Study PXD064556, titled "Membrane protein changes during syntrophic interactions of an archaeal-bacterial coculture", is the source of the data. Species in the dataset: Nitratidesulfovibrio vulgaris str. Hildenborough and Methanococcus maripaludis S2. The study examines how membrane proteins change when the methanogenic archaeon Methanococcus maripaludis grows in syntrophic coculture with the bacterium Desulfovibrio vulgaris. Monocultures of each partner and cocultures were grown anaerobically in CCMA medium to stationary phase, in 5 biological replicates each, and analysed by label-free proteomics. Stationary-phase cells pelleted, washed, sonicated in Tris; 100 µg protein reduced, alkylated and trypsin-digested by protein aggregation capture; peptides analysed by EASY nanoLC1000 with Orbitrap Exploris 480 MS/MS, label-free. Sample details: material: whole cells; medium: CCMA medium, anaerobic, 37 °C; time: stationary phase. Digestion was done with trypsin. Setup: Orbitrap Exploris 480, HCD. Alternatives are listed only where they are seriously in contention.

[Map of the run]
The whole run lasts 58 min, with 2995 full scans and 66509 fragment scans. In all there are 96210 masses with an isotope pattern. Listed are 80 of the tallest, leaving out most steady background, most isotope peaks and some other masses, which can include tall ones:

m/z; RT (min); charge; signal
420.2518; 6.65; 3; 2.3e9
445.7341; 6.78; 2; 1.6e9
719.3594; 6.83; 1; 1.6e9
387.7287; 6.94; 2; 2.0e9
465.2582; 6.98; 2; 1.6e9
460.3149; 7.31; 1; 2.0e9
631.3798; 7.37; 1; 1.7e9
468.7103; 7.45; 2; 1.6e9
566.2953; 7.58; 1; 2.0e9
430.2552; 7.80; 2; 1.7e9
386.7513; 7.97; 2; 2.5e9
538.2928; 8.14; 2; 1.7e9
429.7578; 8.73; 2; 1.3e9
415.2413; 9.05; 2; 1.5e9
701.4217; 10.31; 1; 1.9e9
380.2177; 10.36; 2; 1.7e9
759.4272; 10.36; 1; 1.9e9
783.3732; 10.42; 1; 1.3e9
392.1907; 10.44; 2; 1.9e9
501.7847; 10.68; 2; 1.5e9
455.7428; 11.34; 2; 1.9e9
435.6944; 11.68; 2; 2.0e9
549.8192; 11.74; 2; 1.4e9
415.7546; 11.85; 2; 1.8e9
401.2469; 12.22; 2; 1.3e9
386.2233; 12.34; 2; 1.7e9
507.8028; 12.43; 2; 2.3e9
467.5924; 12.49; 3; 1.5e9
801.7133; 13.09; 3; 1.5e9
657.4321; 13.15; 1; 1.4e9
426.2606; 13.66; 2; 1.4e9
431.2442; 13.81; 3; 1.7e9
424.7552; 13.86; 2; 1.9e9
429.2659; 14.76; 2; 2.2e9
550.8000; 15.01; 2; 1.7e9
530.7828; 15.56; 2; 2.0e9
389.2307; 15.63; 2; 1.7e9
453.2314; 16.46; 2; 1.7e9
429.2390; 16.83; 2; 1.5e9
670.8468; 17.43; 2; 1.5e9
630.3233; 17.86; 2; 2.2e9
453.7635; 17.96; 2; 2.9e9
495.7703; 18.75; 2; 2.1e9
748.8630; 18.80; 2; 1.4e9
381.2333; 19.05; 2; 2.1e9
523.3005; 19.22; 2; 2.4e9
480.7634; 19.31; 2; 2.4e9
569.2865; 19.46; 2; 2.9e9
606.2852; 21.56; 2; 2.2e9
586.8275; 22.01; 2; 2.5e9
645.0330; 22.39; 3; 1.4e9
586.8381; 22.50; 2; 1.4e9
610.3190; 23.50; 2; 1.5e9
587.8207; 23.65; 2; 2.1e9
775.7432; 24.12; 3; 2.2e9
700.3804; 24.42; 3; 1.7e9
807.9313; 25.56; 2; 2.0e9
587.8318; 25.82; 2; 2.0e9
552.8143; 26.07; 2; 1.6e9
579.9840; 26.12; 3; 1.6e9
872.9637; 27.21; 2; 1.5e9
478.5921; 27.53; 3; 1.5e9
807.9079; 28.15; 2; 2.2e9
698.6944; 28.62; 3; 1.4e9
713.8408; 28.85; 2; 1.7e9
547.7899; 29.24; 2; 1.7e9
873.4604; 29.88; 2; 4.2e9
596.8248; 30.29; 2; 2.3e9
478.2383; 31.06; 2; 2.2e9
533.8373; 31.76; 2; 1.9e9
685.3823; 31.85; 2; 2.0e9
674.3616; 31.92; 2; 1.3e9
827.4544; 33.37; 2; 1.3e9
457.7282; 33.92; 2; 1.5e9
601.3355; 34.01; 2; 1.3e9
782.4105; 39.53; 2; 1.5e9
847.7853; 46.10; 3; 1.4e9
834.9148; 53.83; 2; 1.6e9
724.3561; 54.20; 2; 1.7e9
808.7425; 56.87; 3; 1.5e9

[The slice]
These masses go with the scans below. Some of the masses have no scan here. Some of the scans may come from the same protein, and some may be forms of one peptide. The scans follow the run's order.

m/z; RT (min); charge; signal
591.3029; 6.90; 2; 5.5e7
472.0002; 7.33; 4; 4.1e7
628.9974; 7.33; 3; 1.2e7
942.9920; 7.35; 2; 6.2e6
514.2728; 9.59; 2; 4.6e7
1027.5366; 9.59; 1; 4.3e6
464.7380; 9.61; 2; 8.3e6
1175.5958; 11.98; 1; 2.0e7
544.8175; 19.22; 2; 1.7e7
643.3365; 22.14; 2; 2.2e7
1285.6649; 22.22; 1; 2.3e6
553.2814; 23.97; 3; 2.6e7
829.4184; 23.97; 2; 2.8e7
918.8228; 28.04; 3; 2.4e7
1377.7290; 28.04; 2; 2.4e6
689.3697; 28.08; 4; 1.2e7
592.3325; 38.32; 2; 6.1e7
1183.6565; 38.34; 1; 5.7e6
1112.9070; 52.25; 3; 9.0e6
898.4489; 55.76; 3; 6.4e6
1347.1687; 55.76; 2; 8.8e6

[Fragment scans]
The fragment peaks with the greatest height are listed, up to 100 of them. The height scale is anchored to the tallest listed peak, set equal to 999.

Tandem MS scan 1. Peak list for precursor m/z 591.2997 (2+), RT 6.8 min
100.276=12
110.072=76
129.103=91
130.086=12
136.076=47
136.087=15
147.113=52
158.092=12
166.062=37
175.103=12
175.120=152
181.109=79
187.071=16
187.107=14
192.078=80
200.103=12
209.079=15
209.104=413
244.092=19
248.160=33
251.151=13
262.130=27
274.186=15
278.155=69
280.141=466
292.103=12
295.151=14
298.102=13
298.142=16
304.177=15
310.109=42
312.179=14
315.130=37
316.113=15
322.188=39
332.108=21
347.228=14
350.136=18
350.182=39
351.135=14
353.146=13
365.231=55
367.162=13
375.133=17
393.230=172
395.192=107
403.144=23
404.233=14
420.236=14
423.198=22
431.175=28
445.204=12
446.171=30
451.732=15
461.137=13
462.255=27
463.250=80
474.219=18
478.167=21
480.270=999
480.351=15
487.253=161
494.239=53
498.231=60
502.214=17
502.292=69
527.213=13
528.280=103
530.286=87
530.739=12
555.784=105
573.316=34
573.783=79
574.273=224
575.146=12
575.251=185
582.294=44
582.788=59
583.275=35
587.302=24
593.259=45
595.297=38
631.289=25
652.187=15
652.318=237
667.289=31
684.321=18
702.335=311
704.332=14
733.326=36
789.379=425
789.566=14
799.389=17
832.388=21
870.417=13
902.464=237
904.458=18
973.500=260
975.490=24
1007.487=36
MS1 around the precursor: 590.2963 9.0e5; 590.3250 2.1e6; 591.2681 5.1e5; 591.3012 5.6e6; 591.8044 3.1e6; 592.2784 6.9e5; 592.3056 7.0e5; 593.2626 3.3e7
Labelled peaks: immonium H 110.072; y1-NH3 158.092; y1 175.120; a2 181.109; b2 209.104; internal LH 251.151; b3-H2O 262.130; b3 280.141; y2-NH3 295.151; y2 312.179; internal HAL 322.188; a4 365.231; b4 393.230; y7++ 395.192; internal LHGD 423.198; y8++ 451.732; y4 480.270; y9++ 487.253; a5 502.292; b5 530.286; y10++ 555.784; prec-H2O++ 582.294; prec-NH3++ 582.788; b6 587.302; y5 595.297; y6 652.318; b7-H2O 684.321; b7 702.335; y7 789.379; b8 799.389; y8 902.464; y9 973.500; b10 1007.487
Best match: AHALHGDPAHR, 90%

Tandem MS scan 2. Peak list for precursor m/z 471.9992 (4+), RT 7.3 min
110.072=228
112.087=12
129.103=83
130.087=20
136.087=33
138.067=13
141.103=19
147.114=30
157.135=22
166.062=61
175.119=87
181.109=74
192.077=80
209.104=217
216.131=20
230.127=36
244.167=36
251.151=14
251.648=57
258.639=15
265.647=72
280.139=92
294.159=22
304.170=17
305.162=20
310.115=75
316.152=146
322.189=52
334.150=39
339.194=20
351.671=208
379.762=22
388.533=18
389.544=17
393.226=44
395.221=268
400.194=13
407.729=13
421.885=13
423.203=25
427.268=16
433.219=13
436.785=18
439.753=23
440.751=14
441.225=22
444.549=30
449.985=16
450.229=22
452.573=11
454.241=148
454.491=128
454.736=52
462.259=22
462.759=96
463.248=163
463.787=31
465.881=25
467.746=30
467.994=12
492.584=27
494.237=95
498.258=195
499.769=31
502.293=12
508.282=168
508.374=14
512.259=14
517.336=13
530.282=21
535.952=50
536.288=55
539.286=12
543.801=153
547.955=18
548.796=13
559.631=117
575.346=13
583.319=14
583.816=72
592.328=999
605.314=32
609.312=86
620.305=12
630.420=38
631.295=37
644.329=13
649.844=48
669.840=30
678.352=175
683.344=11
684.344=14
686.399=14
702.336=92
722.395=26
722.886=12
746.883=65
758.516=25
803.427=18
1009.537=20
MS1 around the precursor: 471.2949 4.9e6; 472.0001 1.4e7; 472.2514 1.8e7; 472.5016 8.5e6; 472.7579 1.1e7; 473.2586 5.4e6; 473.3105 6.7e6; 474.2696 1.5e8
Against scan 1, this peptide measures about 703.38 Da heavier. The peaks in common include that scan's b2, b3, b4, b5, b7 and y1. Shifted by that mass, divided by the ion's charge: scan 1's y7++ to 746.883 (y13++ here), y8++ to 803.427 (y14++ here).
Labelled peaks: immonium H 110.072; immonium R-NH3 112.087; y1 175.119; a2 181.109; b2 209.104; internal LH 251.151; b5++ 265.647; b3 280.139; b6++ 294.159; y5++ 305.162; internal HGD 310.115; internal HAL 322.189; y8+++ 339.194; b7++ 351.671; b11+++ 388.533; b4 393.226; y10+++ 395.221; b8++ 400.194; internal LHGD 423.203; y7++ 439.753; y3 441.225; y12+++ 452.573; y16++++ 454.241; y16++++ isotope 454.491; internal PAHR 462.259; prec-NH3++++ 467.746; prec-NH3++++ isotope 467.994; y13+++ 498.258; y8-NH3++ 499.769; a5 502.293; y8++ 508.282; y4 512.259; b5 530.282; y14+++ 535.952; y14+++ isotope 536.288; y9++ 543.801; y15+++ 559.631; internal PAHRI 575.346; y10-H2O++ 583.319; y10-NH3++ 583.816; y10++ 592.328; y16+++ 605.314; y5 609.312; y11++ 649.844; y12-NH3++ 669.840; y12++ 678.352; b7 702.336; y6 722.395; b14++ 722.886; y13++ 746.883; y14++ 803.427
Best match: AHALHGDPAHRIPAHER, 99%

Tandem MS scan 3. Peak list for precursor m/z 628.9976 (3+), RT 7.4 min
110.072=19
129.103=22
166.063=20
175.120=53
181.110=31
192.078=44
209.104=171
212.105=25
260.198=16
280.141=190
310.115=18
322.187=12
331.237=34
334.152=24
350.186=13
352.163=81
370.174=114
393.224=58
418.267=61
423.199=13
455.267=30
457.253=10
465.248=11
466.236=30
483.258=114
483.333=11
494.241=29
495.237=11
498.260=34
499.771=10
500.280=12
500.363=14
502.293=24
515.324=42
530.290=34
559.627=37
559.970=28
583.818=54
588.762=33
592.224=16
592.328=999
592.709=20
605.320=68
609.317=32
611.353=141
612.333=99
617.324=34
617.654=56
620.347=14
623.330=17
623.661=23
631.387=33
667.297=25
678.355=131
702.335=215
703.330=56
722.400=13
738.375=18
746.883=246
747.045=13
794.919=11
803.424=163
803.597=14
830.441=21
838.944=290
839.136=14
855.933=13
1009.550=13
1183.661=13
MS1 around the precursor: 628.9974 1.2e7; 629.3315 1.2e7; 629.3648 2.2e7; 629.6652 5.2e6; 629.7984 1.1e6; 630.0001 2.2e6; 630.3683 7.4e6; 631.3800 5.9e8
Same neutral mass as scan 2, at another charge and at about the same time. Recurring here: scan 2's y1, y5, y6, y10++, y12++, y13++, y14++ and y16+++.
Labelled peaks: immonium H 110.072; y1 175.120; a2 181.110; b2 209.104; b3 280.141; internal HGD 310.115; internal HAL 322.187; b4 393.224; internal LHGD 423.199; y4-NH3 495.237; y8-NH3++ 499.771; a5 502.293; b5 530.290; y10-NH3++ 583.818; y10++ 592.328; y16+++ 605.320; y5 609.317; prec-NH3+++ 623.330; prec-NH3+++ isotope 623.661; y12++ 678.355; b7 702.335; y6 722.400; y13-NH3++ 738.375; y13++ 746.883; y14-NH3++ 794.919; y14++ 803.424; y15-NH3++ 830.441; y15++ 838.944; b16++ 855.933; y10 1183.661
Best match: AHALHGDPAHRIPAHER, 99%

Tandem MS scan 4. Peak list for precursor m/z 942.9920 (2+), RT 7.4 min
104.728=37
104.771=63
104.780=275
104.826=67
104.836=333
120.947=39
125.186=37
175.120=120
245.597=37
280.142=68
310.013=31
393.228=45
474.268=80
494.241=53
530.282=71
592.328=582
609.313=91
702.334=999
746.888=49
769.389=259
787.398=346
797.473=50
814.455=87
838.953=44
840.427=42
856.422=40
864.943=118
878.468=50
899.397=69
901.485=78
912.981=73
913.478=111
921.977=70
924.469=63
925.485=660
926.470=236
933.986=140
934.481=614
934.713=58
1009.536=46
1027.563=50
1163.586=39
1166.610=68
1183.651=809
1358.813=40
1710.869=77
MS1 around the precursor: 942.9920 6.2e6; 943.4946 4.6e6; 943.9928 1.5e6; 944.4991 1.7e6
Same neutral mass as scan 3, at another charge and at about the same time. Shared peaks include that scan's b4, b5, b7, y1, y5, y10, y10++ and y13++.
Labelled peaks: y1 175.120; b3 280.142; b4 393.228; b5 530.282; y10++ 592.328; y5 609.313; b7 702.334; y13++ 746.888; prec-H2O++ 933.986; prec-NH3++ 934.481; b11 1163.586; y10 1183.651; b16 1710.869
Best match: AHALHGDPAHRIPAHER, 99%

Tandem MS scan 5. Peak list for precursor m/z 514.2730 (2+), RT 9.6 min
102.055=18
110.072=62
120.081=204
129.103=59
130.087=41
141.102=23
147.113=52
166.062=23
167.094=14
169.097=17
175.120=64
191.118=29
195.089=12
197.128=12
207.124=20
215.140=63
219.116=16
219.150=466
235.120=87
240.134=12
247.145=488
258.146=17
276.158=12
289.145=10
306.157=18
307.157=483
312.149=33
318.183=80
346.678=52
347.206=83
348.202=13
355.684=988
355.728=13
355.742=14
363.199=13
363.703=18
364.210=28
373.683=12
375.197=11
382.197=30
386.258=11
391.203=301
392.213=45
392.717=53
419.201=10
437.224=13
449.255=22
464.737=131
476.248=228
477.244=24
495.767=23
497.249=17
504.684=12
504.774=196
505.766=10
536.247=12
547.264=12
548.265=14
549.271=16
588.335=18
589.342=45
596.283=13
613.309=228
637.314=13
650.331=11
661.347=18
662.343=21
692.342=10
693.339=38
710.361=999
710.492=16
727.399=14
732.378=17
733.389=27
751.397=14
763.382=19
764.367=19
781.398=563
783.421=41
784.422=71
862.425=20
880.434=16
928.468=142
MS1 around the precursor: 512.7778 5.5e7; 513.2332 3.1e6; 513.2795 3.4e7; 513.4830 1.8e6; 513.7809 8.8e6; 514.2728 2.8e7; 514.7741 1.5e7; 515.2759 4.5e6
Labelled peaks: immonium E 102.055; immonium H 110.072; immonium F 120.081; internal AP-CO 141.102; internal AP 169.097; y1 175.120; internal FA-CO 191.118; internal PH-CO 207.124; internal FA 219.116; a2 219.150; internal PH 235.120; b2 247.145; internal APH 306.157; y5++ 307.157; b3 318.183; y6-H2O++ 346.678; y3 347.206; y6++ 355.684; y7-H2O++ 382.197; y7++ 391.203; y8++ 464.737; y4 476.248; internal PHETA 536.247; y5-NH3 596.283; y5 613.309; y6-NH3 693.339; y6 710.361; y7-H2O 763.382; y7 781.398; y8 928.468
Best match: VFAPHETAR, 99%

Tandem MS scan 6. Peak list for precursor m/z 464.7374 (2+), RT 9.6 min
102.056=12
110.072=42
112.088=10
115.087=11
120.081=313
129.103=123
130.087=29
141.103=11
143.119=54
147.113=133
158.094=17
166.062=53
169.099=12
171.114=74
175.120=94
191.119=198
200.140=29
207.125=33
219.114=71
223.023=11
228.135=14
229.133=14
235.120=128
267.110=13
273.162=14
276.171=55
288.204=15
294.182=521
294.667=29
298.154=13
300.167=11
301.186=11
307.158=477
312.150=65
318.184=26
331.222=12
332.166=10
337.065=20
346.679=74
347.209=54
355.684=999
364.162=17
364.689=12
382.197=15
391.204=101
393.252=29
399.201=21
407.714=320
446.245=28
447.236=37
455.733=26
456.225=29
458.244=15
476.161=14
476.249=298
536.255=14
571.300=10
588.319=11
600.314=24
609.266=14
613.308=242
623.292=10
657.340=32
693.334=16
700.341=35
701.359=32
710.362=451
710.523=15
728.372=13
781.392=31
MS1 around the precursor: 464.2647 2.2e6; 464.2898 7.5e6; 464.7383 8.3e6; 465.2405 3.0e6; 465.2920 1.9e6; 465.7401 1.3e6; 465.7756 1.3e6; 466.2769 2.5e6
Against scan 5, this peptide measures about 99.07 Da lighter. The two peak together, so the shorter may have broken off the longer in the ion source. Shared peaks include scan 5's y3, y4, y5, y5++, y6, y6++, y7 and y7++. Shifted by that mass: that scan's b3 to 219.114 (b2 here).
Labelled peaks: immonium E 102.056; immonium H 110.072; immonium R-NH3 112.088; immonium F 120.081; internal AP-CO 141.103; y1-NH3 158.094; internal AP 169.099; y1 175.120; a2 191.119; internal PH-CO 207.125; b2 219.114; y2-NH3 229.133; internal PH 235.120; internal HE 267.110; b3-H2O 298.154; y5++ 307.158; y6-H2O++ 346.679; y3 347.209; y6++ 355.684; internal PHE 364.162; y7-H2O++ 382.197; y7++ 391.204; prec-H2O++ 455.733; prec-NH3++ 456.225; y4 476.249; y5 613.308; y6-NH3 693.334; y6 710.362; y7 781.392
Best match: FAPHETAR, 99%

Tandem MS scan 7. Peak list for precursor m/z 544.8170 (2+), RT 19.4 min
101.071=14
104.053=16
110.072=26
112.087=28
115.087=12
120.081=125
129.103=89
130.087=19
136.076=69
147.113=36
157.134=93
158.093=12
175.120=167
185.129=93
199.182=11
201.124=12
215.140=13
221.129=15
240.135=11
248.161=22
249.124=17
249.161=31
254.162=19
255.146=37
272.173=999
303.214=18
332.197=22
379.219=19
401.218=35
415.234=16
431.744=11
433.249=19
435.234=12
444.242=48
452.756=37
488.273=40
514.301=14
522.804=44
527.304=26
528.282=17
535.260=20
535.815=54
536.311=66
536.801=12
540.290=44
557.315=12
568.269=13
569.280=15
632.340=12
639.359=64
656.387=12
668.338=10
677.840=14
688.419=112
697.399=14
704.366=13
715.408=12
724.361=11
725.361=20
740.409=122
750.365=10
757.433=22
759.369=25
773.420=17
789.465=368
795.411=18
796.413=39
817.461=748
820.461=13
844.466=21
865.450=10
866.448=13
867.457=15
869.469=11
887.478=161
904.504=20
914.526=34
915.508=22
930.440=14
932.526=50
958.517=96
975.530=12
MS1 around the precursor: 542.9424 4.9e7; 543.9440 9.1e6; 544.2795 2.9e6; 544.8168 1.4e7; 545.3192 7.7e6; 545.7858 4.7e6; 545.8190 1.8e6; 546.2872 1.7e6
Labelled peaks: immonium R-NH3 112.087; immonium F 120.081; a2 157.134; y1-NH3 158.093; y1 175.120; b2 185.129; internal TV 201.124; internal FT-CO 221.129; internal FT 249.124; y2-H2O 254.162; y2-NH3 255.146; y2 272.173; b3 332.197; y6++ 379.219; y3 401.218; b4-H2O 415.234; b4 433.249; y7-NH3++ 444.242; y7++ 452.756; y8++ 488.273; b5-H2O 514.301; prec-H2O++ 535.815; prec-NH3++ 536.311; y4-NH3 540.290; y4 557.315; y5-NH3 639.359; y5 656.387; b6 688.419; y6-NH3 740.409; y6 757.433; a7 789.465; b7 817.461; y7-NH3 887.478; y7 904.504; b8 914.526; y8-NH3 958.517; y8 975.530
Best match: LAFTVREPR, 99%

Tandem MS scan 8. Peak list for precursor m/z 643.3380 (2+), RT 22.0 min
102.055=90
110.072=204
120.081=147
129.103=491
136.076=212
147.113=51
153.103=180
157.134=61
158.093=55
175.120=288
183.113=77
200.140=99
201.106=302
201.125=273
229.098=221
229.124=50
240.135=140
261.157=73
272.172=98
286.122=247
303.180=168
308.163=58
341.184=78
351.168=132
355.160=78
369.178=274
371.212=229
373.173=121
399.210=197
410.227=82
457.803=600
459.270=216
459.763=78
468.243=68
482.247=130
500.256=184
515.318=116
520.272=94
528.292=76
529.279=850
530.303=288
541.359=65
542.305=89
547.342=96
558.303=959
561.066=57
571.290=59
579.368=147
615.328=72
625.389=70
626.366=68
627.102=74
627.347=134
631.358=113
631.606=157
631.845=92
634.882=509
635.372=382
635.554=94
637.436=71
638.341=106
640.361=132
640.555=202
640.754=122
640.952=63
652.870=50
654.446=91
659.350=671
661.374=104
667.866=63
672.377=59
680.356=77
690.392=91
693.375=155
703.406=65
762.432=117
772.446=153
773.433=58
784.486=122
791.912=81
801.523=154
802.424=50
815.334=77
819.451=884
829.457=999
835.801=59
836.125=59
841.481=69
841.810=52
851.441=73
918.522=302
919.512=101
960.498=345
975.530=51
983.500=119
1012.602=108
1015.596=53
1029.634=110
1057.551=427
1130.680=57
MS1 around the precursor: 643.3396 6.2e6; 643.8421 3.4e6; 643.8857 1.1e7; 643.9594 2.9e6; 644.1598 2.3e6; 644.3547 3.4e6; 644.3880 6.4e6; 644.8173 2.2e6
Labelled peaks: a1 102.055; y1-NH3 158.093; y1 175.120; a2 201.125; internal PMG 286.122; y3 303.180; b3-H2O 308.163; internal PMGL 399.210; internal PMGLT 500.256; y11-H2O++ 520.272; y11++ 529.279; y6 558.303; y7 659.350; y9 829.457; y10 960.498; b10 983.500; y11 1057.551
Best match: EVPMGLTPASAGR, 99%
Probably mixed in: EKDIFILRPR, charge 2, m/z 643.89; its peaks: y2 272.172; b3 373.173; y4 541.359; y5 654.446; b8 1015.596

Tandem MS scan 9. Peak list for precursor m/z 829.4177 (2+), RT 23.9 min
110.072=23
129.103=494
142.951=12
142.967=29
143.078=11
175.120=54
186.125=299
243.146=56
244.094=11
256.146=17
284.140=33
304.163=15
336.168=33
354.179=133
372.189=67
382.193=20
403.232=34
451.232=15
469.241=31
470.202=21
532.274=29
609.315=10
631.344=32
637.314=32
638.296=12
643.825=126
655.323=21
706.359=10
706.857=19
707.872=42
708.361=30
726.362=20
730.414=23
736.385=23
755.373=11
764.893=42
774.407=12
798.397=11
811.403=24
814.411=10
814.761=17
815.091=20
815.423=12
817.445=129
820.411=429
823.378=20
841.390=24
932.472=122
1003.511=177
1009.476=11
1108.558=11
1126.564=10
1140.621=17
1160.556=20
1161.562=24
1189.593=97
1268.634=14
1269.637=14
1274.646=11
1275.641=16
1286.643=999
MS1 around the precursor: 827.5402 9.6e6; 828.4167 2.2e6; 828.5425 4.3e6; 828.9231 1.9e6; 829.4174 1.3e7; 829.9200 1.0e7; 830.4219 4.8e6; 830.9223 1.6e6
Labelled peaks: y1 175.120; internal GK 186.125; internal GGK 243.146; b3 244.094; internal PW-CO 256.146; internal PW 284.140; y2 304.163; b4-H2O 354.179; b4 372.189; y3 403.232; b5-H2O 451.232; b5 469.241; y4 532.274; y5 631.344; b6-H2O 637.314; b6-NH3 638.296; y11++ 643.825; b6 655.323; y12++ 707.872; b7 726.362; y6 730.414; y13++ 736.385; y14++ 764.893; y7 817.445; prec-H2O++ 820.411; b8-H2O 823.378; b8 841.390; y8 932.472; y9 1003.511; b10-H2O 1009.476; b11-H2O 1108.558; b11 1126.564; y10 1189.593; y11-H2O 1268.634; y11-H2O isotope 1269.637; y11 1286.643
Best match: EGGKPWADSVVEVER, 99%

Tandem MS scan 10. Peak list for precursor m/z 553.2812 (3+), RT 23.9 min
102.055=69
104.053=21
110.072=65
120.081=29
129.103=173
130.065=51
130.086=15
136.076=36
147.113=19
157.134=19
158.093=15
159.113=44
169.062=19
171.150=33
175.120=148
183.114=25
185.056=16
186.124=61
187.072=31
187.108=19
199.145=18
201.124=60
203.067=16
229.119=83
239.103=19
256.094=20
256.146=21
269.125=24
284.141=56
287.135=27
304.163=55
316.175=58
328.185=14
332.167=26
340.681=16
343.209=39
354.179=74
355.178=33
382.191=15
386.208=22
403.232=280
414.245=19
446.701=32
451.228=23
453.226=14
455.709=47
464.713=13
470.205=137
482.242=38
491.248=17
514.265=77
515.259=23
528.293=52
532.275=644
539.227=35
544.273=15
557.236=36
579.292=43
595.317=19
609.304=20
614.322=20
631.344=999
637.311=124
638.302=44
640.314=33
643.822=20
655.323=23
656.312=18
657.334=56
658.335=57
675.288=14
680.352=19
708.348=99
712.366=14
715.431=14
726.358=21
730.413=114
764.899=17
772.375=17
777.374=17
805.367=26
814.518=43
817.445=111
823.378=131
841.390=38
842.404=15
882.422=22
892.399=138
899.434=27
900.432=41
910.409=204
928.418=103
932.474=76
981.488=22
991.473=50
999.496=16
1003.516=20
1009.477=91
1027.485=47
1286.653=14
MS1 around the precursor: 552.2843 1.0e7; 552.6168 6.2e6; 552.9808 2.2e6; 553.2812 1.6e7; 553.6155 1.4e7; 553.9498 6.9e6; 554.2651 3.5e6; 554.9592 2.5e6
Same neutral mass as scan 9, in a different charge state and at about the same time. Shared peaks include that scan's y5, y6, y7, y8, y9, y11, y11++ and y14++.
Labelled peaks: a1 102.055; y1-NH3 158.093; internal SV-CO 159.113; b2-H2O 169.062; internal VV-CO 171.150; y1 175.120; internal DS-H2O 185.056; internal GK 186.124; b2 187.072; internal SV 187.108; internal VV 199.145; internal VE-CO 201.124; internal DS 203.067; internal VE 229.119; internal PW-CO 256.146; internal PW 284.141; y2-NH3 287.135; y2 304.163; y5++ 316.175; internal VVE 328.185; b4-H2O 354.179; internal PWA 355.178; y3-NH3 386.208; y3 403.232; b5-H2O 451.228; b9-H2O++ 455.709; b9++ 464.713; internal PWAD 470.205; y4-H2O 514.265; y4 532.275; internal PWADS 557.236; y5-NH3 614.322; y5 631.344; b6-H2O 637.311; b6-NH3 638.302; y11++ 643.822; b6 655.323; b7-H2O 708.348; b7 726.358; y6 730.413; y14++ 764.899; y7 817.445; b8-H2O 823.378; b8 841.390; b9-H2O 910.409; b9 928.418; y8 932.474; a10 999.496; y9 1003.516; b10-H2O 1009.477; b10 1027.485; y11 1286.653
Best match: EGGKPWADSVVEVER, 99%
Probably mixed in: MLHLSGMAGVENAPAR, charge 3, m/z 551.95; its peaks: y3 343.209; b3 382.191; y4 414.245; y5 528.293; y6 657.334

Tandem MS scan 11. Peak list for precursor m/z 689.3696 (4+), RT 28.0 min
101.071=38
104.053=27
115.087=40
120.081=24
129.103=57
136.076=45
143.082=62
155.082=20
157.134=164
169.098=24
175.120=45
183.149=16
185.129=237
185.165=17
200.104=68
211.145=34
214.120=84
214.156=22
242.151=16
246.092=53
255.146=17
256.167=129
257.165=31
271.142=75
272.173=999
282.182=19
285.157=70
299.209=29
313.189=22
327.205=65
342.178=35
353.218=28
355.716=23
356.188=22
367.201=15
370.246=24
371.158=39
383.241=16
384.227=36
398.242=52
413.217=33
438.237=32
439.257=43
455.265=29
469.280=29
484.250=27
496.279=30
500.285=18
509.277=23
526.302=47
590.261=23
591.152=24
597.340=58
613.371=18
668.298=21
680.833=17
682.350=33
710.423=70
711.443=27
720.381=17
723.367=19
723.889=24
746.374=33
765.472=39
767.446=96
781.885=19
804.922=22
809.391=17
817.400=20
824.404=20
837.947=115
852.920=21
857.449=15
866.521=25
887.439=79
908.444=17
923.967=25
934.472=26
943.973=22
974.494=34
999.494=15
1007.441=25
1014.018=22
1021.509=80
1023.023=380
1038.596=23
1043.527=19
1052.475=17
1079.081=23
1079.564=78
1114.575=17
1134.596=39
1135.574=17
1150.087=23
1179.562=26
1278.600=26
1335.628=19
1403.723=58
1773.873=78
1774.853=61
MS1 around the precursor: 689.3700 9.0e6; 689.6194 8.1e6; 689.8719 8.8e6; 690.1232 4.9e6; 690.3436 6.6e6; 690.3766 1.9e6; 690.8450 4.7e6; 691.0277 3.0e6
Labelled peaks: immonium Q 101.071; immonium M 104.053; internal AA-CO 115.087; internal AA 143.082; internal GP 155.082; a2 157.134; y1 175.120; internal LP-CO 183.149; b2 185.129; internal AQ 200.104; internal LP 211.145; internal AAA 214.120; internal QL-CO 214.156; internal QL 242.151; y2-NH3 255.146; b3 256.167; internal AAQ 271.142; y2 272.173; internal AAAA 285.157; a4 299.209; internal AQL 313.189; b4 327.205; internal AAAQ 342.178; y6++ 355.716; a5 370.246; internal PTGD 371.158; y7++ 384.227; b5 398.242; internal PLID 439.257; b6 469.280; y4 500.285; b7 597.340; y5 613.371; b21+++ 682.350; b8 710.423; y7 767.446; y15++ 837.947; y25+++ 857.449; y8 866.521; y17++ 923.967; y18++ 974.494; b21-H2O++ 1014.018; b21++ 1023.023; y10 1038.596; y20++ 1079.564; y21-H2O++ 1134.596
Best match: LAAAAAQLPTGDPMRHDTAVGPLIDPR, 99%

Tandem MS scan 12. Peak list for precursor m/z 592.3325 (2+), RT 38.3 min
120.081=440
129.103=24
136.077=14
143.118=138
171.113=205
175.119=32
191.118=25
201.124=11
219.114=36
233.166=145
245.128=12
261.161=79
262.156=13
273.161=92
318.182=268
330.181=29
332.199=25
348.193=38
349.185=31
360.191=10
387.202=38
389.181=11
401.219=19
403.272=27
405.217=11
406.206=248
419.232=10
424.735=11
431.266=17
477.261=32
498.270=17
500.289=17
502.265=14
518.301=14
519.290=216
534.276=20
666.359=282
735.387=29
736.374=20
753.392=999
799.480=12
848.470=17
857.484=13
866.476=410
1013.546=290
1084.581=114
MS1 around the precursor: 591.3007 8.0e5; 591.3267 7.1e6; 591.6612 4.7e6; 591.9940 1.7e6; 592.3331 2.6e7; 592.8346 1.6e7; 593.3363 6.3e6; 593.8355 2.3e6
Labelled peaks: immonium F 120.081; a2 143.118; b2 171.113; y1 175.119; internal AF-CO 191.118; internal LS 201.124; internal AF 219.114; internal FL-CO 233.166; y2-NH3 245.128; internal FL 261.161; b3 318.182; internal FLS-H2O 330.181; internal AFL 332.199; internal FLS 348.193; y3 349.185; y4-NH3 389.181; a4 403.272; internal SFIG 405.217; y4 406.206; internal AFLS 419.232; y8-H2O++ 424.735; b4 431.266; y9-H2O++ 498.270; b5-H2O 500.289; y5-NH3 502.265; b5 518.301; y5 519.290; y10-NH3++ 534.276; y6 666.359; y7-H2O 735.387; y7 753.392; y8-H2O 848.470; y8 866.476; y9 1013.546; y10 1084.581
Best match: VAFLSFIGSSR, 99%

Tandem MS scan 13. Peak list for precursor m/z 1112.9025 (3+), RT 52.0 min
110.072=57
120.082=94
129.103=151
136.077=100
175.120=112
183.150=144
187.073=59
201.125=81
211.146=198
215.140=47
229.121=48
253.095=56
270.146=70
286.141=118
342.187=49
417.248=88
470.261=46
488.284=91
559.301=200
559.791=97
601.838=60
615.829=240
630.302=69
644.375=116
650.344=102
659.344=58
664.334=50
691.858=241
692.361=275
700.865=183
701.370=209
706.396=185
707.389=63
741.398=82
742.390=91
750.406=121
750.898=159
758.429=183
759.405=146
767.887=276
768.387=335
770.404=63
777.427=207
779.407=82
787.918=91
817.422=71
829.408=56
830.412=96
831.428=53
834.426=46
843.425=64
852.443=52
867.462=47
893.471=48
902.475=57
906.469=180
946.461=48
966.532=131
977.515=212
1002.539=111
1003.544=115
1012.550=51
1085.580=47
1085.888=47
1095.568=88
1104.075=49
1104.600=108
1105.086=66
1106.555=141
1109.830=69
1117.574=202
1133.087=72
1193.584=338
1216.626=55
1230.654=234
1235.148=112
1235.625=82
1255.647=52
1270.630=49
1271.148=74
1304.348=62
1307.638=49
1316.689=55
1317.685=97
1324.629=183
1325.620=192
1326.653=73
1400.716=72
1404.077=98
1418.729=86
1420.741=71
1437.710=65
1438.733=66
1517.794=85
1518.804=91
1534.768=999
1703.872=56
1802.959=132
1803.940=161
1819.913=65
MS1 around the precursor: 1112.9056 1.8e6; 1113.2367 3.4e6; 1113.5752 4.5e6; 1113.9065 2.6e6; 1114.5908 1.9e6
Labelled peaks: immonium F 120.082; y1 175.120; internal PL-CO 183.150; internal GE 187.073; internal SI 201.125; internal PL 211.146; internal IT 215.140; internal DL 229.121; b3-H2O 270.146; internal VGE 286.141; internal PLM 342.187; y3 417.248; b5-H2O 470.261; y4 488.284; b11++ 615.829; b6 644.375; b12-H2O++ 650.344; b12++ 659.344; b13-H2O++ 700.865; b13-NH3++ 701.370; y6 706.396; b7-NH3 741.398; b14-H2O++ 750.406; b14-NH3++ 750.898; b7 758.429; b14++ 759.405; y14++ 767.887; y14++ isotope 768.387; y7 777.427; b15-NH3++ 779.407; b15++ 787.918; y15++ 817.422; b16-H2O++ 843.425; b16++ 852.443; b17-NH3++ 893.471; y8 906.469; y9 977.515; b9 1002.539; b9 isotope 1003.544; y10 1106.555; b10 1117.574; y11 1193.584; b11 1230.654; b25-NH3++ 1307.638; b12 1317.685; y12 1324.629; b13-H2O 1400.716; b13 1418.729; y13 1437.710; b14 1517.794; b14 isotope 1518.804; y14 1534.768; b16 1703.872; b17 1802.959; y17 1819.913
Best match: SSITVRNPFDLSTVGEVPLMSEAEAFAALER, 99%

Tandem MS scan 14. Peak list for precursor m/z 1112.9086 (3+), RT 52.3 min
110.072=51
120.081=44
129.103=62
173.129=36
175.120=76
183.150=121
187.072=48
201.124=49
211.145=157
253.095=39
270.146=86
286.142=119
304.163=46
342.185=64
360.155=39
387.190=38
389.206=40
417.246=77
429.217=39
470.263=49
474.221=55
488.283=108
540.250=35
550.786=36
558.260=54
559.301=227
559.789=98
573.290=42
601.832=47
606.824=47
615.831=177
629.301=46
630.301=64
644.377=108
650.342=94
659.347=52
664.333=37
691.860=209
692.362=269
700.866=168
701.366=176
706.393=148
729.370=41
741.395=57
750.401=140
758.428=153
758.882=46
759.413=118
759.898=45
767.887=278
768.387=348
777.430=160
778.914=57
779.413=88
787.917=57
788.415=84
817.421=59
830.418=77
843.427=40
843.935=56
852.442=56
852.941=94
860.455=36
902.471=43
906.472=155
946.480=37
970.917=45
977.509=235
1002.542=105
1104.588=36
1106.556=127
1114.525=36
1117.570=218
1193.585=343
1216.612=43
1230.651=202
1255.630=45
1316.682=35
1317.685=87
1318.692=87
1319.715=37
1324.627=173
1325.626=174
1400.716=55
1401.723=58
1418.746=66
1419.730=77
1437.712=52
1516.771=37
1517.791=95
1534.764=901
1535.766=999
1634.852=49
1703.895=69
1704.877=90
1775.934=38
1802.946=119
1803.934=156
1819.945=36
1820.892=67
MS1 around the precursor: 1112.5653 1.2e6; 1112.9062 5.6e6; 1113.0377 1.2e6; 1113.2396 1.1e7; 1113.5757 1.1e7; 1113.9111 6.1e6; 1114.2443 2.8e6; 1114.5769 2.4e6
Same precursor as scan 13 and at about the same time. Shared peaks include scan 13's y9, y10, y11, y12, y13, y14, y14++ and y15++.
Labelled peaks: immonium F 120.081; internal SI-CO 173.129; y1 175.120; internal PL-CO 183.150; internal GE 187.072; internal SI 201.124; internal PL 211.145; b3-H2O 270.146; internal VGE 286.142; y2 304.163; internal PLM 342.185; internal PFD 360.155; internal TVGE 387.190; b4 389.206; y3 417.246; internal PLMS 429.217; b5-H2O 470.263; y4 488.283; internal PLMSE 558.260; b11-H2O++ 606.824; b11++ 615.831; internal PLMSEA 629.301; b6 644.377; b12-H2O++ 650.342; b12++ 659.347; b13-H2O++ 700.866; b13-H2O++ isotope 701.366; y6 706.393; b7-NH3 741.395; b14-H2O++ 750.401; y14-H2O++ 758.882; b14++ 759.413; y14++ 767.887; y14++ isotope 768.387; y7 777.430; b15-H2O++ 778.914; b15-H2O++ isotope 779.413; b15++ 787.917; b15++ isotope 788.415; y15++ 817.421; b16-H2O++ 843.427; b16-H2O++ isotope 843.935; b16++ 852.442; b16++ isotope 852.941; y8 906.472; y9 977.509; b9 1002.542; y10 1106.556; b10 1117.570; y11 1193.585; b11 1230.651; b12 1317.685; b12 isotope 1318.692; y12 1324.627; y12 isotope 1325.626; b13-H2O 1400.716; b13-H2O isotope 1401.723; b13 1418.746; y13 1437.712; b14 1517.791; y14 1534.764; y14 isotope 1535.766; b17 1802.946
Best match: SSITVRNPFDLSTVGEVPLMSEAEAFAALER, 99%

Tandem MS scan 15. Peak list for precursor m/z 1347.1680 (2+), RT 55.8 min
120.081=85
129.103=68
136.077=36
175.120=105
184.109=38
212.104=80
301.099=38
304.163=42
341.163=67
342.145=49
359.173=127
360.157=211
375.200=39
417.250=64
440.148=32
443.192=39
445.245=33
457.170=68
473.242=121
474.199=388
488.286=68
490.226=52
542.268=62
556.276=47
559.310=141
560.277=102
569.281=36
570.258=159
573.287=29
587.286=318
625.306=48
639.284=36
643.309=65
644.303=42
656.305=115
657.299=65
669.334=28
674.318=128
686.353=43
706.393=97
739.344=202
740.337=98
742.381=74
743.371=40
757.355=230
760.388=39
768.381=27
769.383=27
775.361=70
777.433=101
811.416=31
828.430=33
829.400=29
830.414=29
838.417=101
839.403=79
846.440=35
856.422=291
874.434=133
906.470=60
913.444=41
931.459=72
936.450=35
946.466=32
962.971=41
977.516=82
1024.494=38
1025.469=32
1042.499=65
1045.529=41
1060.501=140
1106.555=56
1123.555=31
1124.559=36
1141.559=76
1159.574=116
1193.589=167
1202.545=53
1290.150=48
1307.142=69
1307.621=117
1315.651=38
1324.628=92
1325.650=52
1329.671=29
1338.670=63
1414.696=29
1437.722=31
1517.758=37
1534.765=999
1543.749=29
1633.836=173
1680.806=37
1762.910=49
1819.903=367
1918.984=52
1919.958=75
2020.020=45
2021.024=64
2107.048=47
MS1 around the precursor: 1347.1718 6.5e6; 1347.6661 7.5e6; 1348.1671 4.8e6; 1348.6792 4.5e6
Relative to scan 13, the neutral mass is about 643.36 Da lighter. Shared peaks include that scan's y8, y9, y10, y11, y12, y13, y14 and y17. Shifted by that mass: that scan's b9 to 359.173 (b3 here), b10 to 474.199 (b4 here), b11 to 587.286 (b5 here), b12 to 674.318 (b6 here), b13 to 775.361 (b7 here).
Labelled peaks: immonium F 120.081; y1 175.120; a2 184.109; b2 212.104; y2 304.163; b3-H2O 341.163; b3-NH3 342.145; b3 359.173; internal PFD 360.157; y3 417.250; b4-NH3 457.170; internal PFDL 473.242; b4 474.199; y4 488.286; internal PFDLS 560.277; b5-H2O 569.281; b5-NH3 570.258; b5 587.286; b6-H2O 656.305; b6-NH3 657.299; b6 674.318; y6 706.393; b7-H2O 757.355; b7 775.361; y7 777.433; a8 846.440; b8-H2O 856.422; b8 874.434; y8 906.470; b9-H2O 913.444; b9 931.459; y9 977.516; b10-H2O 1042.499; y20-NH3++ 1045.529; b10 1060.501; y10 1106.555; b11-H2O 1141.559; b11 1159.574; y11 1193.589; y24++ 1290.150; y12-NH3 1307.621; y12 1324.628; prec-NH3++ 1338.670; y13 1437.722; y14-NH3 1517.758; y14 1534.765; y15 1633.836; y17 1819.903; y18 1918.984; y19 2020.020; y19 isotope 2021.024; y20 2107.048
Best match: NPFDLSTVGEVPLMSEAEAFAALER, 99%

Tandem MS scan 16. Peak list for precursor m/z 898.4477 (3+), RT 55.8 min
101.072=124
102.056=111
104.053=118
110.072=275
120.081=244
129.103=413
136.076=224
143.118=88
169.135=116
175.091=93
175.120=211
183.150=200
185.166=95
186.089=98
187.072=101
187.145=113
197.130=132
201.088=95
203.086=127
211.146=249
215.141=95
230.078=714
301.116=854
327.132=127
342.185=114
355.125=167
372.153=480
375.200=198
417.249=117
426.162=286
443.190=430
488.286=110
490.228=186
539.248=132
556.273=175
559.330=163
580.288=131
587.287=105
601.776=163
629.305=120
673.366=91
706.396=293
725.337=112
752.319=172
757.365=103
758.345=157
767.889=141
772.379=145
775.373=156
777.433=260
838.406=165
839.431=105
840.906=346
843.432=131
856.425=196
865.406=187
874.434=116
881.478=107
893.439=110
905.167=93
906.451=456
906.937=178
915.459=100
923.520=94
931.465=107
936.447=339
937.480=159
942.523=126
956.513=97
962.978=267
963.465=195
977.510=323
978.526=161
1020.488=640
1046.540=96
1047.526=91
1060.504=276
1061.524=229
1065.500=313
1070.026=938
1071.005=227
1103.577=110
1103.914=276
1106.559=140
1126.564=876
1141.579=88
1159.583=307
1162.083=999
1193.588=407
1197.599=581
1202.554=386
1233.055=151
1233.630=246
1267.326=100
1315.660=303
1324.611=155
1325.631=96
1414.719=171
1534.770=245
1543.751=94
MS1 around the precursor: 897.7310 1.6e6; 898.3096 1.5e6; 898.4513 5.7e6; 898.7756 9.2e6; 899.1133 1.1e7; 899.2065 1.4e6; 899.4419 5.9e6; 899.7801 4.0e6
Same neutral mass as scan 15, at another charge and at about the same time. Recurring here: scan 15's y3, y4, y6, y7, y9, y10, y11 and y14.
Labelled peaks: immonium E 102.056; immonium M 104.053; immonium F 120.081; y1 175.120; internal PLM 342.185; y3 417.249; y4 488.286; y5 559.330; b5 587.287; internal PLMSEA 629.305; y6 706.396; b7-H2O 757.365; b7-NH3 758.345; y14++ 767.889; b7 775.373; y7 777.433; b8-H2O 856.425; b8 874.434; b9 931.465; y9 977.510; b10 1060.504; y10 1106.559; b11 1159.583; y11 1193.588; y14 1534.770
Best match: NPFDLSTVGEVPLMSEAEAFAALER, 99%

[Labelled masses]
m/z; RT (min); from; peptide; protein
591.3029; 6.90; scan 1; AHALHGDPAHR; Aldehyde dehydrogenase (NADP) family protein (Q725Y0)
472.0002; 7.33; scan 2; AHALHGDPAHRIPAHER; Aldehyde dehydrogenase (NADP) family protein (Q725Y0)
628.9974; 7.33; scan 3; AHALHGDPAHRIPAHER; Aldehyde dehydrogenase (NADP) family protein (Q725Y0)
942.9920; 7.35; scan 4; AHALHGDPAHRIPAHER; Aldehyde dehydrogenase (NADP) family protein (Q725Y0)
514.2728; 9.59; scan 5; VFAPHETAR; Aldehyde dehydrogenase (NADP) family protein (Q725Y0)
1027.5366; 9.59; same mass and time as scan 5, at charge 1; VFAPHETAR; Aldehyde dehydrogenase (NADP) family protein (Q725Y0)
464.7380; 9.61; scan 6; FAPHETAR; Aldehyde dehydrogenase (NADP) family protein (Q725Y0)
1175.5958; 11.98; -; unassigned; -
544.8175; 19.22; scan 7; LAFTVREPR; Aldehyde dehydrogenase (NADP) family protein (Q725Y0)
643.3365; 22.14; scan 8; EVPMGLTPASAGR; Aldehyde dehydrogenase (NADP) family protein (Q725Y0)
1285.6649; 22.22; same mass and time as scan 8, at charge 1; EVPMGLTPASAGR; Aldehyde dehydrogenase (NADP) family protein (Q725Y0)
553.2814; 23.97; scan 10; EGGKPWADSVVEVER; Aldehyde dehydrogenase (NADP) family protein (Q725Y0)
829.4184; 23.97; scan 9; EGGKPWADSVVEVER; Aldehyde dehydrogenase (NADP) family protein (Q725Y0)
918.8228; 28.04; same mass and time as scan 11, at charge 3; LAAAAAQLPTGDPMRHDTAVGPLIDPR; Aldehyde dehydrogenase (NADP) family protein (Q725Y0)
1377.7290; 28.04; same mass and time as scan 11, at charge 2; LAAAAAQLPTGDPMRHDTAVGPLIDPR; Aldehyde dehydrogenase (NADP) family protein (Q725Y0)
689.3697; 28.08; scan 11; LAAAAAQLPTGDPMRHDTAVGPLIDPR; Aldehyde dehydrogenase (NADP) family protein (Q725Y0)
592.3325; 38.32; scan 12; VAFLSFIGSSR; Aldehyde dehydrogenase (NADP) family protein (Q725Y0)
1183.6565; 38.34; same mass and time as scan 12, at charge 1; VAFLSFIGSSR; Aldehyde dehydrogenase (NADP) family protein (Q725Y0)
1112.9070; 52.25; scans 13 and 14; SSITVRNPFDLSTVGEVPLMSEAEAFAALER; Aldehyde dehydrogenase (NADP) family protein (Q725Y0)
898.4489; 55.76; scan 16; NPFDLSTVGEVPLMSEAEAFAALER; Aldehyde dehydrogenase (NADP) family protein (Q725Y0)
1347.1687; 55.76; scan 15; NPFDLSTVGEVPLMSEAEAFAALER; Aldehyde dehydrogenase (NADP) family protein (Q725Y0)

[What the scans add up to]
- Scans 1, 2, 3, 4, 5, 6, 7, 8, 9, 10, 11, 12, 13, 14, 15 and 16: 11 peptides of Aldehyde dehydrogenase (NADP) family protein (DVU_3294, Q725Y0, Nitratidesulfovibrio vulgaris). These scans cover residues 2-49, 74-88, 107-128, 206-216, 274-282 and 288-314 of its 464 residues.